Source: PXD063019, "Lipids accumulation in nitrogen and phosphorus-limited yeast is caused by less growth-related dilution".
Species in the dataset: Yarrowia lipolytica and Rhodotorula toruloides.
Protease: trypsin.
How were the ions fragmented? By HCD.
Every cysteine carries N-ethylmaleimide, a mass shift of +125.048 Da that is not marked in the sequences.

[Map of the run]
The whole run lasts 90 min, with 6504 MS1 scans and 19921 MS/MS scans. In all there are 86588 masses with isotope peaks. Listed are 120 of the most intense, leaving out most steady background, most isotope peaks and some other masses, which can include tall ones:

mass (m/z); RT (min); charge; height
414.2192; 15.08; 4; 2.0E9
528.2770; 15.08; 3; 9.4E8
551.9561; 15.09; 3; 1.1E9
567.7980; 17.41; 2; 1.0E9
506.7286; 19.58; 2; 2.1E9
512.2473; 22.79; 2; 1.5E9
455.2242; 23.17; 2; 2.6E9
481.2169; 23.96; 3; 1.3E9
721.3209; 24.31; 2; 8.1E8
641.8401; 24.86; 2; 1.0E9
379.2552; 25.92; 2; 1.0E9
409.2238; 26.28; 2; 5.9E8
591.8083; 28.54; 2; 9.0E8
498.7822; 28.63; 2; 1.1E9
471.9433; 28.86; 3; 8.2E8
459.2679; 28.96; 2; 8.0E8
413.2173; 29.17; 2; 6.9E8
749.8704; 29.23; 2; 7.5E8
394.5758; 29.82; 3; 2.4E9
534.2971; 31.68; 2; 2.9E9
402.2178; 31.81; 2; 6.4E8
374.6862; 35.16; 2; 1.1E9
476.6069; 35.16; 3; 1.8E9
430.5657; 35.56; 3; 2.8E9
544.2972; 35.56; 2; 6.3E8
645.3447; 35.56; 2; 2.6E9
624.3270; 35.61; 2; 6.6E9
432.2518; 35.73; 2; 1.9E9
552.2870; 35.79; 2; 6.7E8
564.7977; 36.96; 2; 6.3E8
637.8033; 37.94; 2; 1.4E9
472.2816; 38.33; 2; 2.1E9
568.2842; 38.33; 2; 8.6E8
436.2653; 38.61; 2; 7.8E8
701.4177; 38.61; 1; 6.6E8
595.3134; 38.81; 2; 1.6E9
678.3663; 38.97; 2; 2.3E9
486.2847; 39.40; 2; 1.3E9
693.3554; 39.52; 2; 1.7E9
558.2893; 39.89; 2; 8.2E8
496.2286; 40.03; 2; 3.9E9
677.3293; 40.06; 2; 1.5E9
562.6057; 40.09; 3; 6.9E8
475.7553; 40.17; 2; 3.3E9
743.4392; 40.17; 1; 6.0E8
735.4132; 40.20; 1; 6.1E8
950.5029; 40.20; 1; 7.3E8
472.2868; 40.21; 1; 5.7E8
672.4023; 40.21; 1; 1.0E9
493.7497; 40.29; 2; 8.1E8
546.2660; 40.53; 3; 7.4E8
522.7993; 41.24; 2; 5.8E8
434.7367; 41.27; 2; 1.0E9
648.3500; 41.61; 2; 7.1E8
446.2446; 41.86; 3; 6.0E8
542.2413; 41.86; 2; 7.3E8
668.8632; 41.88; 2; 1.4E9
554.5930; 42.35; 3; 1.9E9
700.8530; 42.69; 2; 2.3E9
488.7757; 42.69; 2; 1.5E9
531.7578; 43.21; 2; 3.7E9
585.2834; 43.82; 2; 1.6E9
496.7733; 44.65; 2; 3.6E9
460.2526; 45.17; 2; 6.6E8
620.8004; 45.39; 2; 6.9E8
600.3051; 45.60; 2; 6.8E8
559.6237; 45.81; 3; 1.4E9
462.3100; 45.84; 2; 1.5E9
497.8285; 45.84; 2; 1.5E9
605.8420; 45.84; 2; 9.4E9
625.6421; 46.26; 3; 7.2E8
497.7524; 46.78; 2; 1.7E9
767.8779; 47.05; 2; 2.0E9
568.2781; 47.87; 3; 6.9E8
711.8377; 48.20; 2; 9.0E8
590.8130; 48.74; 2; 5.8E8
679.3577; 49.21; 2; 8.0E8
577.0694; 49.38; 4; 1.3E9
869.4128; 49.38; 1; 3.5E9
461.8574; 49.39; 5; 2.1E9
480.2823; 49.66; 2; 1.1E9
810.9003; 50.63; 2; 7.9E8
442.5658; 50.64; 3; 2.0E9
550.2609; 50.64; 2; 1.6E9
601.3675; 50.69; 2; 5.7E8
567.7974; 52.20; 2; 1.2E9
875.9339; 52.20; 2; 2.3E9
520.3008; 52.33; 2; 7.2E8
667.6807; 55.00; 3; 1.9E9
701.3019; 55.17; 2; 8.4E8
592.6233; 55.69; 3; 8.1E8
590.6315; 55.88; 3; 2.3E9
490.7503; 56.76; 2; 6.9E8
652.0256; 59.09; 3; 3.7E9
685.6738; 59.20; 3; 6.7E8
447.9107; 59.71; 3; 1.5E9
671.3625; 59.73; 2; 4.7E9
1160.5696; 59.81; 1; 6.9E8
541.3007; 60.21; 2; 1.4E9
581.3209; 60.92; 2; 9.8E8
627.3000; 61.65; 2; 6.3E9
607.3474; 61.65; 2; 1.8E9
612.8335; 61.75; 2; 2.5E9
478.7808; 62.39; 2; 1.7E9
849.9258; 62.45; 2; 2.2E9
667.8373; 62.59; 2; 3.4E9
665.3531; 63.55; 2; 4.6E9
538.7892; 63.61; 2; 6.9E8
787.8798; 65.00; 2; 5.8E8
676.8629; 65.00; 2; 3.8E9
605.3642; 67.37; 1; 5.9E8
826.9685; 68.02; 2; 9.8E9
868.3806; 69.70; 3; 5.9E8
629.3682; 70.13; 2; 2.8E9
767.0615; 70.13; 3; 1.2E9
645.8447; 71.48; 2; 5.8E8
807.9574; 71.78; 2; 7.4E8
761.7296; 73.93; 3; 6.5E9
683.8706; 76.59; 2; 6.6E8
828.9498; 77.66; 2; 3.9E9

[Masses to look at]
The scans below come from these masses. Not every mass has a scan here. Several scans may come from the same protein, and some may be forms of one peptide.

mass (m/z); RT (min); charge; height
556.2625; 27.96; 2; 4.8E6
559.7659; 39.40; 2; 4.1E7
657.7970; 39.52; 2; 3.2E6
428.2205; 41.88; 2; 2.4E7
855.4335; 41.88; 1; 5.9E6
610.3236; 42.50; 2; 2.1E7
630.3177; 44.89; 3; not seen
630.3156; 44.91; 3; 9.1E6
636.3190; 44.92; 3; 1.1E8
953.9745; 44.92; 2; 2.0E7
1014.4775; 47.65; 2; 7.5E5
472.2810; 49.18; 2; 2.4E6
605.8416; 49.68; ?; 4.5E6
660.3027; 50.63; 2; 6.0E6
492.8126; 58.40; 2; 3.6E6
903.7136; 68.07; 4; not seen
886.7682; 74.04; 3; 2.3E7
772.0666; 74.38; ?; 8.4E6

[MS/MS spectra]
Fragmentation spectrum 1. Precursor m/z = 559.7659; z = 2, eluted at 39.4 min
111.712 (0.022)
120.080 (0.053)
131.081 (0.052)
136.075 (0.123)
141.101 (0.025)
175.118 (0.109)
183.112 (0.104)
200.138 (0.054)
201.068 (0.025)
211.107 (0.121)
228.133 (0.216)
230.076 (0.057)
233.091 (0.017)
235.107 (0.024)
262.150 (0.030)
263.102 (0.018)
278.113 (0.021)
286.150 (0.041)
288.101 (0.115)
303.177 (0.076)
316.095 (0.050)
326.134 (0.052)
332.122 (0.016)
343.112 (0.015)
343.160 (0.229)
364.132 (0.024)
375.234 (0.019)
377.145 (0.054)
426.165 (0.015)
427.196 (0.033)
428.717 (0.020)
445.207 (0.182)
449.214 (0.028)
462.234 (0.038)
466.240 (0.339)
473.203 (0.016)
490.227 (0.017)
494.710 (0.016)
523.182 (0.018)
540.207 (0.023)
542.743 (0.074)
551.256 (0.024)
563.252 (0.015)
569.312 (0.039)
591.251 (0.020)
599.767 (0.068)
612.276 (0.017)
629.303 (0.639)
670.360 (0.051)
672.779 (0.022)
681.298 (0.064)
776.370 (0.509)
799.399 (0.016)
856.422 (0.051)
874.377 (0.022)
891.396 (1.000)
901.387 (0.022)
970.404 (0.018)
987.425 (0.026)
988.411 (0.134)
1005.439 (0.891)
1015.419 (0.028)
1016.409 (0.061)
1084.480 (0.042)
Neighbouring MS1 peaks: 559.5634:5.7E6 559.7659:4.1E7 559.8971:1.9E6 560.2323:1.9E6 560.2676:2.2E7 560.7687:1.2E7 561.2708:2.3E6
Marked peaks:
m/z 891.40: y6
m/z 1005.44: y7
m/z 629.30: y4
m/z 776.37: y5
m/z 466.24: y3
m/z 343.16: b3
m/z 228.13: b2
m/z 988.41: y7-NH3
m/z 136.08: Y immonium
m/z 211.11: b2-NH3
m/z 175.12: y1
m/z 303.18: y2
m/z 230.08: int ND
m/z 377.15: int NDF
m/z 200.14: a2
m/z 120.08: F immonium
m/z 326.13: b3-NH3
m/z 286.15: y2-NH3
m/z 462.23: a4
m/z 449.21: y3-NH3
m/z 987.43: y7-H2O
m/z 551.26: p-NH3^2+
m/z 235.11: int DF-CO
m/z 540.21: int NDFY
m/z 874.38: y6-NH3
m/z 263.10: int DF
m/z 612.28: y4-NH3
m/z 490.23: b4
m/z 494.71: y7-NH3^2+
m/z 473.20: b4-NH3
m/z 426.17: int DFY
Leading candidate: INDFYYQR
How sure: almost certain
Runners-up: -
Further peaks fit a co-eluting peptide: SCYNCGETGHISR (3+, m/z 559.56): y2 262.15, b2 316.10, y3 375.23, y5 569.31, y6 670.36, y7 799.40, y8 856.42, y9 1084.48

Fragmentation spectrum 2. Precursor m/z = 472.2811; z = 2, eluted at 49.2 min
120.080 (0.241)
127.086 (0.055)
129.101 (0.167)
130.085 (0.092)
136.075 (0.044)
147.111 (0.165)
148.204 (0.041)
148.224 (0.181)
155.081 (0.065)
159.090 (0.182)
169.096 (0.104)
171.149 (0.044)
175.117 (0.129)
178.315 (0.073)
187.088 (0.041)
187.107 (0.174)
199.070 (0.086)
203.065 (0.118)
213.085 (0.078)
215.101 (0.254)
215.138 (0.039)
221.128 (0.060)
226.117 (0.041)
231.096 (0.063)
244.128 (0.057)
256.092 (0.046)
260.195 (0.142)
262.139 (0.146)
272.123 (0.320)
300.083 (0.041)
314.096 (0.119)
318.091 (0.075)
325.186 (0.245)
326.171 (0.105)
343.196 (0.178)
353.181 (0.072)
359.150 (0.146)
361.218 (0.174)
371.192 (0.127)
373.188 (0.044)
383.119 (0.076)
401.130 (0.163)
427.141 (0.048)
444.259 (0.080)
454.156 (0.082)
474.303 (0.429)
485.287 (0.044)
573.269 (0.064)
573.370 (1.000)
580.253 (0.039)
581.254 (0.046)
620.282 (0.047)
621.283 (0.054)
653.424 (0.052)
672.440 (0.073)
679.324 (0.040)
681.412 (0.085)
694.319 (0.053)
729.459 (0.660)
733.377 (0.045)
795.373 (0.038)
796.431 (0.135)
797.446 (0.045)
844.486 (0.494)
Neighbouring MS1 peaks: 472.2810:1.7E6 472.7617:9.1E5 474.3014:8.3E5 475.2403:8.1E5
Marked peaks:
m/z 573.37: y5
m/z 729.46: y7
m/z 844.49: y8
m/z 474.30: y4
m/z 272.12: b3
m/z 215.10: b2
m/z 343.20: a4
m/z 187.11: a2
m/z 361.22: y3
m/z 175.12: y1
m/z 371.19: b4
m/z 672.44: y6
m/z 353.18: b4-H2O
m/z 244.13: a3
Leading candidate: VN[Deamidated]GVVLSVR
How sure: almost certain
Runners-up: -

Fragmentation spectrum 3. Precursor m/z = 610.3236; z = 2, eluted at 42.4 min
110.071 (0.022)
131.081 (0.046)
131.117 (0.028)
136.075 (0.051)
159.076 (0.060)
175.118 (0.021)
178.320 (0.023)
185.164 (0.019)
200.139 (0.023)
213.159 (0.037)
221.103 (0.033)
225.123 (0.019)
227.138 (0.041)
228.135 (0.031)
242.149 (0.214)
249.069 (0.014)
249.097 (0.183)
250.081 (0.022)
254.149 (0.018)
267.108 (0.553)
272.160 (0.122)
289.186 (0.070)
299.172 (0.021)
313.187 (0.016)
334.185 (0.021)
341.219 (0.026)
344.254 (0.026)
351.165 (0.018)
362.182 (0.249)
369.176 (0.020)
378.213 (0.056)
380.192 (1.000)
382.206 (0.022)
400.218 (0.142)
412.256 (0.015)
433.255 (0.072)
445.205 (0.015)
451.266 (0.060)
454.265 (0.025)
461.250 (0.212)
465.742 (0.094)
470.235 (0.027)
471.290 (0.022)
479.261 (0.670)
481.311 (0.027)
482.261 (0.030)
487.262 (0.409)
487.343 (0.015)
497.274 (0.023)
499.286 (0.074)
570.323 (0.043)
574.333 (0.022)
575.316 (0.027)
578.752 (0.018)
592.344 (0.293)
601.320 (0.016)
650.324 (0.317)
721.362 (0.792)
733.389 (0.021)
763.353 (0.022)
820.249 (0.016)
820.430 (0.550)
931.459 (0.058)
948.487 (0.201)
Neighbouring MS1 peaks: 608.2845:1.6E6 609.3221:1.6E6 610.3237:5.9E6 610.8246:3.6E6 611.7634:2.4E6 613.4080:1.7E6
Marked peaks:
m/z 721.36: y7
m/z 820.43: y8
m/z 487.26: y5
m/z 650.32: y6
m/z 242.15: int LQ
m/z 948.49: y9
m/z 400.22: b4
m/z 272.16: b3
m/z 465.74: y9-H2O^2+
m/z 499.29: b5
m/z 159.08: b2
m/z 931.46: y9-NH3
m/z 136.08: Y immonium
m/z 131.08: a2
m/z 570.32: b6
m/z 228.14: int QV
m/z 482.26: b5-NH3
m/z 470.24: y5-NH3
m/z 341.22: int LQV
m/z 200.14: int QV-CO
m/z 471.29: a5
m/z 382.21: b4-H2O
m/z 733.39: b7
m/z 299.17: int QVA
m/z 175.12: y1
m/z 254.15: b3-H2O
m/z 601.32: p-H2O^2+
m/z 313.19: int ALQ
m/z 412.26: int ALQV
Leading candidate: SALQVAYPAGSR
How sure: almost certain
Runners-up: -

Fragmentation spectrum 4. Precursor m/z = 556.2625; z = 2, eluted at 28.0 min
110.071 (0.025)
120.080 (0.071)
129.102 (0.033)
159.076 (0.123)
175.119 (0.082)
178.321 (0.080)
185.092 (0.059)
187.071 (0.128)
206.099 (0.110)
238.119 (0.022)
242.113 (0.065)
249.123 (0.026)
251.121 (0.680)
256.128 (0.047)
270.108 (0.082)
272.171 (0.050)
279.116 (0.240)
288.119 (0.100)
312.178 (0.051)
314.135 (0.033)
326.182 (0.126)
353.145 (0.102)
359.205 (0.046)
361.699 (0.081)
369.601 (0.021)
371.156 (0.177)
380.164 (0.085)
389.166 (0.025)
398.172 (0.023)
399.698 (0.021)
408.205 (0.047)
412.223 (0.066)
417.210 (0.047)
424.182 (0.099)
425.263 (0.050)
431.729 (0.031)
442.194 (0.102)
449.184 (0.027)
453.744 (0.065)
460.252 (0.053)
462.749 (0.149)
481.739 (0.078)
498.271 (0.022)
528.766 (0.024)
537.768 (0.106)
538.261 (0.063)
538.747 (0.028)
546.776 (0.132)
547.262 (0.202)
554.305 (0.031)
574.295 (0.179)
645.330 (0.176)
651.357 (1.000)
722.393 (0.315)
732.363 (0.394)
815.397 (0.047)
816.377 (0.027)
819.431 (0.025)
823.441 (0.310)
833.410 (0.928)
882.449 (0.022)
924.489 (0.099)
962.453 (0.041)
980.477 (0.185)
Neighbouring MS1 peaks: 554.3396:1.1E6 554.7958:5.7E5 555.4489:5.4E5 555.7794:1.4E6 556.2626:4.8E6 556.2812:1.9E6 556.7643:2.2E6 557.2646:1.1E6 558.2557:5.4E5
Marked peaks:
m/z 833.41: y8
m/z 251.12: a2
m/z 732.36: y7
m/z 279.12: b2
m/z 547.26: p-H2O^2+
m/z 980.48: y9
m/z 574.30: y5
m/z 645.33: y6
m/z 159.08: int SA
m/z 380.16: b3
m/z 175.12: y1
m/z 481.74: y9-H2O^2+
m/z 120.08: F immonium
m/z 185.09: int SP
m/z 460.25: y4
m/z 272.17: y2
m/z 417.21: y8^2+
m/z 815.40: y8-H2O
m/z 408.21: y8-H2O^2+
m/z 359.21: y3
m/z 816.38: y8-NH3
m/z 449.18: b4-H2O
m/z 249.12: int FT
Leading candidate: MFTSANTSPR
How sure: almost certain
Runners-up: -

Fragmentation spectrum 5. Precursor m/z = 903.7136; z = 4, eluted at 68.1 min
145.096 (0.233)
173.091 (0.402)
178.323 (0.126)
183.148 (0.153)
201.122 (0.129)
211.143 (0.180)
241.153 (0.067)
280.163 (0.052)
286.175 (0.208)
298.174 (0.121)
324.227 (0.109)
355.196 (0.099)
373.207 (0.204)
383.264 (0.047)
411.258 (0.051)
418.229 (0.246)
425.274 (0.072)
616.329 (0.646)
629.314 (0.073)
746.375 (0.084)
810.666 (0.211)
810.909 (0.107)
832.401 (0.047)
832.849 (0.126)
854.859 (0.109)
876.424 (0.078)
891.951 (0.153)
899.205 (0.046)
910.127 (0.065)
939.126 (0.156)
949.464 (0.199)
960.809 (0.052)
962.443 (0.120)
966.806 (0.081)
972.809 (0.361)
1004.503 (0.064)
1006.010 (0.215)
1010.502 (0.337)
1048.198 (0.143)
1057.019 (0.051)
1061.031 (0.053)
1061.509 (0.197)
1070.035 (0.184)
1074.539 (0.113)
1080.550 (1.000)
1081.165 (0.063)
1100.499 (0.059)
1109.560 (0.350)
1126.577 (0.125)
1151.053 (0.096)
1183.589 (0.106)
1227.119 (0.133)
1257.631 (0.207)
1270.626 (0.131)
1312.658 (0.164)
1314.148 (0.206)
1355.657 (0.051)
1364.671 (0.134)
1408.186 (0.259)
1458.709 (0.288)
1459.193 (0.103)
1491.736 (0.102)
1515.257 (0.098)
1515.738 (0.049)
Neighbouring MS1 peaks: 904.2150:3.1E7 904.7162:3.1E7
Marked peaks:
m/z 1080.55: y31^3+
m/z 616.33: y6
m/z 173.09: b2
m/z 972.81: y28^3+
m/z 1109.56: y32^3+
m/z 1010.50: y29^3+
m/z 1458.71: y28^2+
m/z 1408.19: y27^2+
m/z 418.23: y4
m/z 145.10: a2
m/z 1006.01: y19^2+
m/z 286.18: b3
m/z 1257.63: y13
m/z 1314.15: y25^2+
m/z 373.21: b4
m/z 949.46: y18^2+
m/z 1061.51: y11
m/z 1070.04: y20^2+
m/z 211.14: int PL
m/z 939.13: y27^3+
m/z 891.95: y17^2+
m/z 183.15: int PL-CO
m/z 1048.20: y30^3+
m/z 1364.67: y26^2+
m/z 1227.12: y23^2+
m/z 1270.63: y24^2+
m/z 201.12: int LS
m/z 1126.58: y21^2+
m/z 298.17: int LSP
m/z 962.44: y10
m/z 324.23: int PLL
m/z 1183.59: y22^2+
m/z 1491.74: y15
m/z 355.20: b4-H2O
m/z 1515.26: y29^2+
m/z 746.38: y15^2+
m/z 629.31: y13^2+
m/z 425.27: int PLLT
m/z 1061.03: y20-H2O^2+
m/z 280.16: int LSP-H2O
m/z 411.26: int LSPL
m/z 1355.66: y26-H2O^2+
m/z 899.21: p-H2O^4+
Leading candidate: TALSPLLTSTSSSNLQLDYKPHPVVGSSDPTPSSK
How sure: almost certain
Runners-up: -

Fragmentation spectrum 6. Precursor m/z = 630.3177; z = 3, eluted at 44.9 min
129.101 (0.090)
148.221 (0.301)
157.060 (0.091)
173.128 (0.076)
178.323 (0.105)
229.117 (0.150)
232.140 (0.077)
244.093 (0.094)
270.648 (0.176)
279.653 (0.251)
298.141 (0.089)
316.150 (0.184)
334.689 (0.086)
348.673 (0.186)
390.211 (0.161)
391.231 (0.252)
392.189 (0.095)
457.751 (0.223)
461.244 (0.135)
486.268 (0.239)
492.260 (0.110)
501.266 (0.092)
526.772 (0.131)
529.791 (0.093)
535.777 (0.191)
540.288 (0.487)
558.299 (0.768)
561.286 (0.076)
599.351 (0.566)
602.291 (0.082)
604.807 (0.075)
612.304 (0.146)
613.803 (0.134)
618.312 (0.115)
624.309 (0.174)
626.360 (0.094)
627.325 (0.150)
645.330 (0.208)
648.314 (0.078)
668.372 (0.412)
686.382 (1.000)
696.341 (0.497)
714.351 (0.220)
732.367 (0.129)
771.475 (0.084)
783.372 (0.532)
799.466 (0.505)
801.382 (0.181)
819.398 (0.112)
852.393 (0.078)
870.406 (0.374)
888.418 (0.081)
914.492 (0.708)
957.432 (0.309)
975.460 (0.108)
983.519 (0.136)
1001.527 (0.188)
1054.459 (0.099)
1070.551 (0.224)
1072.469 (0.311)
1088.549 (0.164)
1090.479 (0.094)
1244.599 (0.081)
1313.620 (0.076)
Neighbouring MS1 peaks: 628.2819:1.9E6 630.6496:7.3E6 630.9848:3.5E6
Marked peaks:
m/z 686.38: b6
m/z 558.30: y6
m/z 914.49: b8
m/z 599.35: b5
m/z 799.47: b7
m/z 540.29: y6-H2O
m/z 668.37: b6-H2O
m/z 870.41: y10-H2O
m/z 1072.47: y12-H2O
m/z 957.43: y11-H2O
m/z 391.23: b7-H2O^2+
m/z 279.65: y6^2+
m/z 486.27: b4
m/z 1070.55: b10
m/z 457.75: b8^2+
m/z 714.35: y8-H2O
m/z 645.33: y7
m/z 535.78: b10^2+
m/z 1001.53: b9
m/z 316.15: int DLS
m/z 801.38: y9-H2O
m/z 270.65: y6-H2O^2+
m/z 624.31: p-H2O^3+
m/z 390.21: y4
m/z 229.12: int DL
m/z 627.33: y7-H2O
m/z 983.52: b9-H2O
m/z 461.24: y5
m/z 613.80: b12-H2O^2+
m/z 526.77: b10-H2O^2+
m/z 732.37: y8
m/z 819.40: y9
m/z 492.26: b9-H2O^2+
m/z 975.46: y11
m/z 1090.48: y12
m/z 244.09: int SS[Dehydrated]S
m/z 501.27: b9^2+
m/z 157.06: int SS[Dehydrated]
m/z 298.14: int DLS-H2O
m/z 334.69: b6-H2O^2+
m/z 771.48: a7
m/z 602.29: y13^2+
m/z 888.42: y10
m/z 1244.60: b12
m/z 232.14: y2
m/z 1313.62: b13-H2O
Leading candidate: RLTDLSLDSS[Dehydrated]SSSPAGTGR
How sure: about even
Runners-up: RLTDLSLDSSS[Dehydrated]SSPAGTGR (less likely); RLTDLSLDSSSS[Dehydrated]SPAGTGR (less likely)
Localization is not certain.

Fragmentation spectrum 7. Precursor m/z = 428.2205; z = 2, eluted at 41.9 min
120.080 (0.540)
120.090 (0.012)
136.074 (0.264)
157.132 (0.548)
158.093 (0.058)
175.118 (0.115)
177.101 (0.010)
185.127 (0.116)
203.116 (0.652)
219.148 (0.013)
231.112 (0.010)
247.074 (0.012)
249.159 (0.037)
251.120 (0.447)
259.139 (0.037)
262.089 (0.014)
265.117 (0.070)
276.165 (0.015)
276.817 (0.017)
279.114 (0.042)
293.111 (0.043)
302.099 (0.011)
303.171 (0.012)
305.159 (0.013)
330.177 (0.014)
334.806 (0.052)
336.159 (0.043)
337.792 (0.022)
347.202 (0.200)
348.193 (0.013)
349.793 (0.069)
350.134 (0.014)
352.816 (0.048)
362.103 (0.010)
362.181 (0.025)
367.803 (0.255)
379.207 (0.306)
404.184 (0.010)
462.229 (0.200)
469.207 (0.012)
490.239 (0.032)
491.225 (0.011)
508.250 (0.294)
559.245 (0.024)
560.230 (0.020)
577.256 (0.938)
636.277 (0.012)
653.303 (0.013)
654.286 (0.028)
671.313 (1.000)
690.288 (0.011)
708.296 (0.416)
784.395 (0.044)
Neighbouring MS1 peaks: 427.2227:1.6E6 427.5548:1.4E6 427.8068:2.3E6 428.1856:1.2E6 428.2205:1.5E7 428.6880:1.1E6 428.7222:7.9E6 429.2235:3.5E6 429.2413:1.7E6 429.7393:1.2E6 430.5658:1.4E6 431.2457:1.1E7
Marked peaks:
m/z 671.31: y5
m/z 157.13: a2
m/z 120.08: F immonium
m/z 379.21: y3
m/z 508.25: y4
m/z 136.07: Y immonium
m/z 185.13: b2
m/z 175.12: y1
m/z 265.12: int YE-CO
m/z 158.09: y1-NH3
m/z 784.40: y6
m/z 293.11: int YE
m/z 336.16: y5^2+
m/z 490.24: y4-H2O
m/z 654.29: y5-NH3
m/z 362.18: y3-NH3
m/z 350.13: int YEG
m/z 330.18: b3-H2O
m/z 653.30: y5-H2O
m/z 348.19: b3
m/z 305.16: y2-NH3
m/z 491.23: y4-NH3
Leading candidate: ALYEGFR
How sure: highly likely
Runners-up: -

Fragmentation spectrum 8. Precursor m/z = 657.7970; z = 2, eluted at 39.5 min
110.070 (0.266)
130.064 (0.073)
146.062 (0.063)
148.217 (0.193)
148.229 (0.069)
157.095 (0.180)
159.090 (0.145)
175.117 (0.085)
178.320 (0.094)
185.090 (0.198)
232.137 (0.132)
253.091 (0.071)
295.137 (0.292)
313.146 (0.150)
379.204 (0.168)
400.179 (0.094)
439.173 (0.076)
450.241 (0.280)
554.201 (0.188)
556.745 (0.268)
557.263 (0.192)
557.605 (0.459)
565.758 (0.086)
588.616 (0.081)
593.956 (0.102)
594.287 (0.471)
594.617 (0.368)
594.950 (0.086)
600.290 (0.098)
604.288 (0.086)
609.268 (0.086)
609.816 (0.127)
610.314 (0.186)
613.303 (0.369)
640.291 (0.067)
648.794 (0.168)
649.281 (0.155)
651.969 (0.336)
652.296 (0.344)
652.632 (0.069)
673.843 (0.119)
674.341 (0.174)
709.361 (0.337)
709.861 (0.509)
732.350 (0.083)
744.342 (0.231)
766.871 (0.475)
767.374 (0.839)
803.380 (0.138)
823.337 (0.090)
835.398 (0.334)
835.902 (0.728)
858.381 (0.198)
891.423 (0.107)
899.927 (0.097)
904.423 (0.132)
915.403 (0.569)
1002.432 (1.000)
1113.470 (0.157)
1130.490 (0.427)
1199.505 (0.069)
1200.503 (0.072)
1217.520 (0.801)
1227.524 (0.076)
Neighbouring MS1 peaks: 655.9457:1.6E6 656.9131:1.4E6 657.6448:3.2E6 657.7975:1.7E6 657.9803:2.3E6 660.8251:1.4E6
Marked peaks:
m/z 1002.43: y9
m/z 1217.52: y11
m/z 915.40: y8
m/z 1130.49: y10
m/z 613.30: y5
m/z 295.14: b3-H2O
m/z 450.24: y4
m/z 556.75: y10-H2O^2+
m/z 744.34: y6
m/z 858.38: y7
m/z 185.09: b2
m/z 157.10: a2
m/z 379.20: y3
m/z 1113.47: y10-NH3
m/z 649.28: p-NH3^2+
m/z 313.15: b3
m/z 232.14: y2
m/z 400.18: b4
m/z 609.27: y11^2+
m/z 175.12: y1
m/z 1200.50: y11-NH3
m/z 1199.51: y11-H2O
Leading candidate: PSQSGNMYAFGR
How sure: almost certain
Runners-up: -

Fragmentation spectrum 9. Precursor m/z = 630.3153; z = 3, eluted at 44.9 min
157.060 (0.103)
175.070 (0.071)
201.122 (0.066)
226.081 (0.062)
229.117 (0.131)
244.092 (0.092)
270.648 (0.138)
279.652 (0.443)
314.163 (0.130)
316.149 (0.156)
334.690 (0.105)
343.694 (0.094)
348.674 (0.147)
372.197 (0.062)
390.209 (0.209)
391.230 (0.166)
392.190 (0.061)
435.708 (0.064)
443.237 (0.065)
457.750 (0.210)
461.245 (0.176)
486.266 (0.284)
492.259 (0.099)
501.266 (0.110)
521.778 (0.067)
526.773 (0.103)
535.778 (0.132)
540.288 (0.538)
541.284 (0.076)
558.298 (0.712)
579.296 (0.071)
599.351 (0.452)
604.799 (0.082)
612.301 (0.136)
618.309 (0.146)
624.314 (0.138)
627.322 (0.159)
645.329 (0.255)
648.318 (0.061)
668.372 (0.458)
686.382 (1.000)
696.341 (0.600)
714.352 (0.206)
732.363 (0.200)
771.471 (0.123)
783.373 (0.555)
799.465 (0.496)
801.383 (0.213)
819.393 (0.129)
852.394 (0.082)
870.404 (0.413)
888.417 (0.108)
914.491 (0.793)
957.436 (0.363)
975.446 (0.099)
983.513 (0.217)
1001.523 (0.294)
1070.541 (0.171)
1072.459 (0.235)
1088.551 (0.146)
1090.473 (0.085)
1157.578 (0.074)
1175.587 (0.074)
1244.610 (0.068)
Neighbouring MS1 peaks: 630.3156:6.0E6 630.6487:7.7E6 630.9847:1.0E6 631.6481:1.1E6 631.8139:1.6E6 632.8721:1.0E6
Marked peaks:
m/z 686.38: b6
m/z 914.49: b8
m/z 558.30: y6
m/z 540.29: y6-H2O
m/z 799.47: b7
m/z 668.37: b6-H2O
m/z 599.35: b5
m/z 279.65: y6^2+
m/z 870.40: y10-H2O
m/z 957.44: y11-H2O
m/z 1001.52: b9
m/z 486.27: b4
m/z 645.33: y7
m/z 1072.46: y12-H2O
m/z 983.51: b9-H2O
m/z 801.38: y9-H2O
m/z 457.75: b8^2+
m/z 390.21: y4
m/z 714.35: y8-H2O
m/z 732.36: y8
m/z 461.25: y5
m/z 1070.54: b10
m/z 391.23: b7-H2O^2+
m/z 627.32: y7-H2O
m/z 316.15: int DLS
m/z 270.65: y6-H2O^2+
m/z 624.31: p-H2O^3+
m/z 535.78: b10^2+
m/z 229.12: int DL
m/z 314.16: y7-H2O^2+
m/z 819.39: y9
m/z 771.47: a7
m/z 501.27: b9^2+
m/z 888.42: y10
m/z 334.69: b6-H2O^2+
m/z 157.06: int SS[Dehydrated]
m/z 526.77: b10-H2O^2+
m/z 975.45: y11
m/z 492.26: b9-H2O^2+
m/z 343.69: b6^2+
m/z 244.09: int SS[Dehydrated]S
m/z 1090.47: y12
m/z 1157.58: b11
m/z 175.07: int SS
m/z 579.30: b11^2+
m/z 1244.61: b12
m/z 201.12: int LS
m/z 443.24: y5-H2O
m/z 435.71: y10-H2O^2+
m/z 372.20: y4-H2O
m/z 226.08: int SS[Dehydrated]S-H2O
Leading candidate: RLTDLSLDSS[Dehydrated]SSSPAGTGR
How sure: about even
Runners-up: RLTDLSLDSSS[Dehydrated]SSPAGTGR (less likely); RLTDLSLDSSSS[Dehydrated]SPAGTGR (less likely); RLTDLSLDSSSSS[Dehydrated]PAGTGR (less likely)
Localization is not certain.

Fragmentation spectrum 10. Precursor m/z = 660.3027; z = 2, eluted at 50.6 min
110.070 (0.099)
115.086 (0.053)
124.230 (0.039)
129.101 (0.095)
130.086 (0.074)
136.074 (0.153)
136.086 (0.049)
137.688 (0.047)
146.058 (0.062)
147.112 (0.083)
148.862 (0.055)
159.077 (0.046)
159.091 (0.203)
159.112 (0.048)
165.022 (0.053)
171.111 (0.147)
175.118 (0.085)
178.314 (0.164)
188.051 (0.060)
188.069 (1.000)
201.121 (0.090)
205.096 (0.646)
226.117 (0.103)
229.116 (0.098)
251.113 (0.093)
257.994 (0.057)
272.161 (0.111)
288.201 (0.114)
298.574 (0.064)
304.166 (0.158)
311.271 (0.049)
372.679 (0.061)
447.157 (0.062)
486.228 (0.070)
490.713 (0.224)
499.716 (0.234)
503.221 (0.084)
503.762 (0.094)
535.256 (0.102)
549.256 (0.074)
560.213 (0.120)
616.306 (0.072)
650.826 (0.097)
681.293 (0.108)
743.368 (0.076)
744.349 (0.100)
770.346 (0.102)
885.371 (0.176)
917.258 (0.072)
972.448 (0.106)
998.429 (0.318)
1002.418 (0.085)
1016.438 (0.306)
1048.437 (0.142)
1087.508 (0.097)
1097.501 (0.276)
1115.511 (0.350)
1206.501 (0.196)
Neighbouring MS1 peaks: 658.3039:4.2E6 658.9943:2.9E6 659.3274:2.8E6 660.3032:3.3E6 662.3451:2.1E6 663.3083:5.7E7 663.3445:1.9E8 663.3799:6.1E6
Marked peaks:
m/z 205.10: y1
m/z 1115.51: b11
m/z 998.43: b10-H2O
m/z 1016.44: b10
m/z 1097.50: b11-H2O
m/z 499.72: b10-H2O^2+
m/z 159.09: W immonium
m/z 1206.50: y11
m/z 885.37: y8
m/z 304.17: y2
m/z 136.07: Y immonium
m/z 171.11: b2
m/z 1048.44: y9
m/z 272.16: b3
m/z 770.35: y7
m/z 110.07: H immonium
m/z 1087.51: a11
m/z 201.12: int TV
m/z 549.26: b11-H2O^2+
m/z 159.08: int GT
Leading candidate: LGTYDGHNGTVW
How sure: almost certain
Runners-up: -

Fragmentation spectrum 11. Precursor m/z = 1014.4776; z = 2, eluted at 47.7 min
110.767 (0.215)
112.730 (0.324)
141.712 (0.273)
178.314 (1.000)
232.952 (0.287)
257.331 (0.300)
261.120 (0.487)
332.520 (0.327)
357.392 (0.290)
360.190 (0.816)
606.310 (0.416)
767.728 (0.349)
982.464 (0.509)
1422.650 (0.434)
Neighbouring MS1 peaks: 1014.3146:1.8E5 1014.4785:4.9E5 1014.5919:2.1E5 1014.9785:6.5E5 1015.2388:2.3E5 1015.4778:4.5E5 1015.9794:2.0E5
Marked peaks:
m/z 360.19: b3
m/z 261.12: b2
m/z 1422.65: b14
m/z 606.31: y6
Leading candidate: PYVVM[Oxidation]GGGQEAMSVTTTGAR
How sure: about even
Runners-up: PYVVMGGGQEAM[Oxidation]SVTTTGAR (less likely)
Localization is not certain.

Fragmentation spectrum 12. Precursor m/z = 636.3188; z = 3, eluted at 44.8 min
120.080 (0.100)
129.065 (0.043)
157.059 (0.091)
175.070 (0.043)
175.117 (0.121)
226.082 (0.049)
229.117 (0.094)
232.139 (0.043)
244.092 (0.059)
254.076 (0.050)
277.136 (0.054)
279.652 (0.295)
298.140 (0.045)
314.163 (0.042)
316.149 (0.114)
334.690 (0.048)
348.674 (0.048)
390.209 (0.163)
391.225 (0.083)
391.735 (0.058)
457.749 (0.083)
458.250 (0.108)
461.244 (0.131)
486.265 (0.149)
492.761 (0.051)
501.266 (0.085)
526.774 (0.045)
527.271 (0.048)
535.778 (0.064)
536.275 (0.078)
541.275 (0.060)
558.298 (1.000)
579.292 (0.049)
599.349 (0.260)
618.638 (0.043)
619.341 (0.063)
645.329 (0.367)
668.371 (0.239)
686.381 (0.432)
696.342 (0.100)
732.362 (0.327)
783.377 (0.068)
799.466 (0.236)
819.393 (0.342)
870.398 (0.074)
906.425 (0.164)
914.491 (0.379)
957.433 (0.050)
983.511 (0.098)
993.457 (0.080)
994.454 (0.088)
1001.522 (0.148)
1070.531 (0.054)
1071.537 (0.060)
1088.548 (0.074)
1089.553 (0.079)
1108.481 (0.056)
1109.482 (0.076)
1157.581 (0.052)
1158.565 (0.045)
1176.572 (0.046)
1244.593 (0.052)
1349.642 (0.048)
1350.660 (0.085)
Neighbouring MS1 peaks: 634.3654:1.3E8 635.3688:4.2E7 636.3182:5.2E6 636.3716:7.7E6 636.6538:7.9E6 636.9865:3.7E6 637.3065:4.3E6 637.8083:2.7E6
Marked peaks:
m/z 558.30: y6
m/z 686.38: b6
m/z 914.49: b8
m/z 645.33: y7
m/z 819.39: y9
m/z 732.36: y8
m/z 279.65: y6^2+
m/z 599.35: b5
m/z 668.37: b6-H2O
m/z 799.47: b7
m/z 906.43: y10
m/z 390.21: y4
m/z 486.27: b4
m/z 1001.52: b9
m/z 461.24: y5
m/z 175.12: y1
m/z 316.15: int DLS
m/z 983.51: b9-H2O
m/z 229.12: int DL
m/z 157.06: int SS-H2O
m/z 994.45: y11 M+1
m/z 501.27: b9^2+
m/z 457.75: b8^2+
m/z 993.46: y11
m/z 1089.55: b10 M+1
m/z 536.28: b10-H2O^2+ M+1
m/z 1109.48: y12 M+1
m/z 1088.55: b10
m/z 535.78: b10-H2O^2+
m/z 1071.54: b10-NH3
m/z 541.28: y6-NH3
m/z 1108.48: y12
m/z 1157.58: b11-H2O
m/z 579.29: b11-H2O^2+
m/z 1349.64: b13
m/z 334.69: b6-H2O^2+
m/z 298.14: int DLS-H2O
m/z 1158.57: b11-NH3
m/z 129.07: int AG
m/z 175.07: int SS
m/z 232.14: y2
m/z 314.16: y7-H2O^2+
Leading candidate: RLTDLSLDSSSSSPAGTGR
How sure: almost certain
Runners-up: -

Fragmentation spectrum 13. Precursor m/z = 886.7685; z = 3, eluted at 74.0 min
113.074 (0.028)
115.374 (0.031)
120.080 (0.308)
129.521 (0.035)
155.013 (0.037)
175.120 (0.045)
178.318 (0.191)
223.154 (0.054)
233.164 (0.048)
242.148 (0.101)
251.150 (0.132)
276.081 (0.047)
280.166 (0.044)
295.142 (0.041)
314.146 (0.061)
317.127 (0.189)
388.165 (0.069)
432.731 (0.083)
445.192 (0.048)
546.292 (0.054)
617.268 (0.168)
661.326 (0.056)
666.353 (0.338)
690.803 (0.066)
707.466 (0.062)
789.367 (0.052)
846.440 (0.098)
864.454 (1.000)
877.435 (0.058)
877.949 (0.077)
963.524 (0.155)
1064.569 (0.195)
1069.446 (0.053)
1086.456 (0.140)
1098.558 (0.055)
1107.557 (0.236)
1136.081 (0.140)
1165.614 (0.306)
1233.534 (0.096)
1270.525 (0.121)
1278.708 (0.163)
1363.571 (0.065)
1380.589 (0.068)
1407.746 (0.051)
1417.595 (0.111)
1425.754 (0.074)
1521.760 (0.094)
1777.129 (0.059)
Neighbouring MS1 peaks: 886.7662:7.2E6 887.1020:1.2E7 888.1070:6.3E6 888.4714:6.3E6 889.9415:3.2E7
Marked peaks:
m/z 864.45: y8
m/z 666.35: y6
m/z 120.08: F immonium
m/z 1165.61: y11
m/z 1107.56: y21^2+
m/z 1064.57: y10
m/z 317.13: b3
m/z 1278.71: y12
m/z 963.52: y9
m/z 1136.08: y22^2+
m/z 1086.46: b12
m/z 251.15: int HL
m/z 846.44: y8-H2O
m/z 1233.53: b13
m/z 432.73: y8^2+
m/z 1425.75: y13
m/z 388.17: b4
m/z 1380.59: b14
m/z 1363.57: b14-NH3
m/z 314.15: int ANAG
m/z 661.33: int PTPHLD
m/z 1098.56: y21-H2O^2+
m/z 223.15: int HL-CO
m/z 1069.45: b12-NH3
m/z 1407.75: y13-H2O
m/z 445.19: b5
m/z 295.14: int FF
Leading candidate: MANAGPGTNGSQFFITTVPTPHLDGK
How sure: highly likely
Runners-up: -

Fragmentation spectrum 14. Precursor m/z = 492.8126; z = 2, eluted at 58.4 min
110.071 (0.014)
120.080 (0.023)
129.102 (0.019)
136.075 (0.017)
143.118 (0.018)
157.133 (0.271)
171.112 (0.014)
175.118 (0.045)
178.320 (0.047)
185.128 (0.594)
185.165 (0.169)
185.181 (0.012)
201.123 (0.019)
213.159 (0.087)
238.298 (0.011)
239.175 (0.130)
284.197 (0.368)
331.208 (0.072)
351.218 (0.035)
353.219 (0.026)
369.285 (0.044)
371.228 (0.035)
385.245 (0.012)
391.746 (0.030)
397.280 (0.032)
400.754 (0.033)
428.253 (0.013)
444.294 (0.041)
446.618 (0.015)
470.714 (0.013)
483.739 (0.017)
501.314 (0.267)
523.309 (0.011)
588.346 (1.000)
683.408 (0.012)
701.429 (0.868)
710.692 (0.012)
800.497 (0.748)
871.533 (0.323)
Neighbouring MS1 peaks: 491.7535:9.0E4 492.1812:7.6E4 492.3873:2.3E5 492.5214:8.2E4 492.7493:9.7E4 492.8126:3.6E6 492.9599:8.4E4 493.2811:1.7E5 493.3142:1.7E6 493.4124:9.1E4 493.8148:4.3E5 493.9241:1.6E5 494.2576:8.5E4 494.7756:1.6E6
Marked peaks:
m/z 588.35: y6
m/z 701.43: y7
m/z 800.50: y8
m/z 185.13: b2
m/z 284.20: b3
m/z 871.53: y9
m/z 157.13: a2
m/z 501.31: y5
m/z 185.17: int VI-CO
m/z 213.16: int VI
m/z 331.21: y3
m/z 175.12: y1
m/z 369.29: a4
m/z 444.29: y4
m/z 371.23: int AVIS
m/z 351.22: y7^2+
m/z 400.75: y8^2+
m/z 397.28: b4
m/z 391.75: y8-H2O^2+
m/z 201.12: int IS
m/z 143.12: int AV-CO
m/z 171.11: int AV
Leading candidate: IAVISGIGVR
How sure: almost certain
Runners-up: -

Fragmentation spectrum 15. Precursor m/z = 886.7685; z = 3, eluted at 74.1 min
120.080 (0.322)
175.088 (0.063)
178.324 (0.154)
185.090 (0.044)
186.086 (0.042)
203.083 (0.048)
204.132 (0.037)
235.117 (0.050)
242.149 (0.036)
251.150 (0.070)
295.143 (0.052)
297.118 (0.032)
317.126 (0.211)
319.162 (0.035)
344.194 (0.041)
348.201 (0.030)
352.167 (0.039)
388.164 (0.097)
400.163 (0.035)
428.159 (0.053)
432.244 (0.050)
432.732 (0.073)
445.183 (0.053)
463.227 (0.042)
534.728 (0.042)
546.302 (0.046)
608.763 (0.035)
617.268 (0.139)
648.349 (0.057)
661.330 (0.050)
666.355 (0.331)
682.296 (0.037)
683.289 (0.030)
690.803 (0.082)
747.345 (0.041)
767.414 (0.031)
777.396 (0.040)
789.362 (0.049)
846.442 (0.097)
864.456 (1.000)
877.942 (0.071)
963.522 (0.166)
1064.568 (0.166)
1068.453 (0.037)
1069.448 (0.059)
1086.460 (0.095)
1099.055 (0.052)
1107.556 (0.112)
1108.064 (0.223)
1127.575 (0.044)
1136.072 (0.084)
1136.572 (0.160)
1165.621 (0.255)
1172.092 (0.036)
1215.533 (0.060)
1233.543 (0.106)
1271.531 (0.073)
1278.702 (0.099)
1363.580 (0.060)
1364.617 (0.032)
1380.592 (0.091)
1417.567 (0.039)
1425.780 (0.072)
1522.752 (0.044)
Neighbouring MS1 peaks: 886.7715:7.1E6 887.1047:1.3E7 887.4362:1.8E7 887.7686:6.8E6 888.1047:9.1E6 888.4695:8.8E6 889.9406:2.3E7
Same precursor as scan 13 and at about the same time. The peaks in common include that scan's y8^2+, y9, y10, y11, y12, y13, y21^2+ and y22^2+.
Marked peaks:
m/z 864.46: y8
m/z 666.36: y6
m/z 120.08: F immonium
m/z 1165.62: y11
m/z 1108.06: y21^2+ M+1
m/z 317.13: b3
m/z 1064.57: y10
m/z 963.52: y9
m/z 1136.57: y22^2+ M+1
m/z 1107.56: y21^2+
m/z 1233.54: b13
m/z 1278.70: y12
m/z 388.16: b4
m/z 846.44: y8-H2O
m/z 1086.46: b12
m/z 1380.59: b14
m/z 1136.07: y22^2+
m/z 432.73: y8^2+
m/z 1425.78: y13
m/z 251.15: int HL
m/z 175.09: a2
m/z 1363.58: b14-NH3
m/z 1215.53: b13-H2O
m/z 1069.45: b12-NH3
m/z 648.35: y6-H2O
m/z 428.16: b5-NH3
m/z 445.18: b5
m/z 295.14: int FF
m/z 1099.06: y21-NH3^2+
m/z 235.12: int PH
m/z 432.24: y4
m/z 661.33: int PTPHLD
m/z 203.08: b2
m/z 546.30: int PTPHL
m/z 1127.58: y22-NH3^2+
m/z 463.23: int PHLD
m/z 186.09: int AN
m/z 1068.45: b12-H2O
m/z 204.13: y2
m/z 682.30: b8-H2O
m/z 319.16: y3
m/z 767.41: y7
m/z 683.29: b8-NH3
m/z 348.20: int PHL
Leading candidate: MANAGPGTNGSQFFITTVPTPHLDGK
How sure: almost certain
Runners-up: -

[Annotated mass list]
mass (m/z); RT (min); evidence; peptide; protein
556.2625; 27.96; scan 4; MFTSANTSPR; Proteophosphoglycan ppg4 (A0A0K3CT94)
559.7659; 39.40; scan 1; INDFYYQR; RHTO0S07e07580g1_1 (A0A061AZK2)
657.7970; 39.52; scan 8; PSQSGNMYAFGR; Proteophosphoglycan ppg4 (A0A0K3CT94)
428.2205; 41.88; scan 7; ALYEGFR; RHTO0S07e07580g1_1 (A0A061AZK2)
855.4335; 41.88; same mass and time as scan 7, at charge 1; ALYEGFR; RHTO0S07e07580g1_1 (A0A061AZK2)
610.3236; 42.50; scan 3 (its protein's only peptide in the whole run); SALQVAYPAGSR; Polysaccharide lyase family 14 protein (A0A0K3CKN2) (rests on one peptide)
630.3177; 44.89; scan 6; RLTDLSLDSS[Dehydrated]SSSPAGTGR (site uncertain); Eukaryotic translation initiation factor 4E-4 (A0A2T0AHN7)
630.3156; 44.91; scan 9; RLTDLSLDSS[Dehydrated]SSSPAGTGR (site uncertain); Eukaryotic translation initiation factor 4E-4 (A0A2T0AHN7)
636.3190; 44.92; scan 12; RLTDLSLDSSSSSPAGTGR; Eukaryotic translation initiation factor 4E-4 (A0A2T0AHN7)
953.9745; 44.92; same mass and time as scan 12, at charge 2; RLTDLSLDSSSSSPAGTGR; Eukaryotic translation initiation factor 4E-4 (A0A2T0AHN7)
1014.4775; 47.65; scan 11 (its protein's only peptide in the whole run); PYVVM[Oxidation]GGGQEAMSVTTTGAR (uncertain); TIF34, if the peptide is right (rests on one peptide)
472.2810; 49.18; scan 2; VN[Deamidated]GVVLSVR; Eukaryotic translation initiation factor 4E-4 (A0A2T0AHN7)
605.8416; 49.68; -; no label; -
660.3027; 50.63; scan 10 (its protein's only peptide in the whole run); LGTYDGHNGTVW; TIF34 (rests on one peptide)
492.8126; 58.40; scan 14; IAVISGIGVR; Elongator complex protein 3 (A0A0K3CKV5)
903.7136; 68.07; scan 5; TALSPLLTSTSSSNLQLDYKPHPVVGSSDPTPSSK; Eukaryotic translation initiation factor 4E-4 (A0A2T0AHN7)
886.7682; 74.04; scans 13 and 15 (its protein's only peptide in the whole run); MANAGPGTNGSQFFITTVPTPHLDGK; peptidylprolyl isomerase (A0A0K3C6W1) (rests on one peptide)
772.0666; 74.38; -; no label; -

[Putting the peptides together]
- Scans 1 and 7: 2 peptides of RHTO0S07e07580g1_1 (RHTO0S_07e07580g, A0A061AZK2). These scans cover residues 112-119 and 160-166 of its 1137 residues.
- Scans 2, 5, 6, 9 and 12: 3 peptides of Eukaryotic translation initiation factor 4E-4 (AAT19DRAFT_8595, A0A2T0AHN7). These scans cover residues 235-243 and 270-323 of its 447 residues.
- Scans 4 and 8: 2 peptides of Proteophosphoglycan ppg4 (FGENESH: predicted gene_13.142, A0A0K3CT94). These scans cover residues 32-41 and 968-979 of its 1083 residues.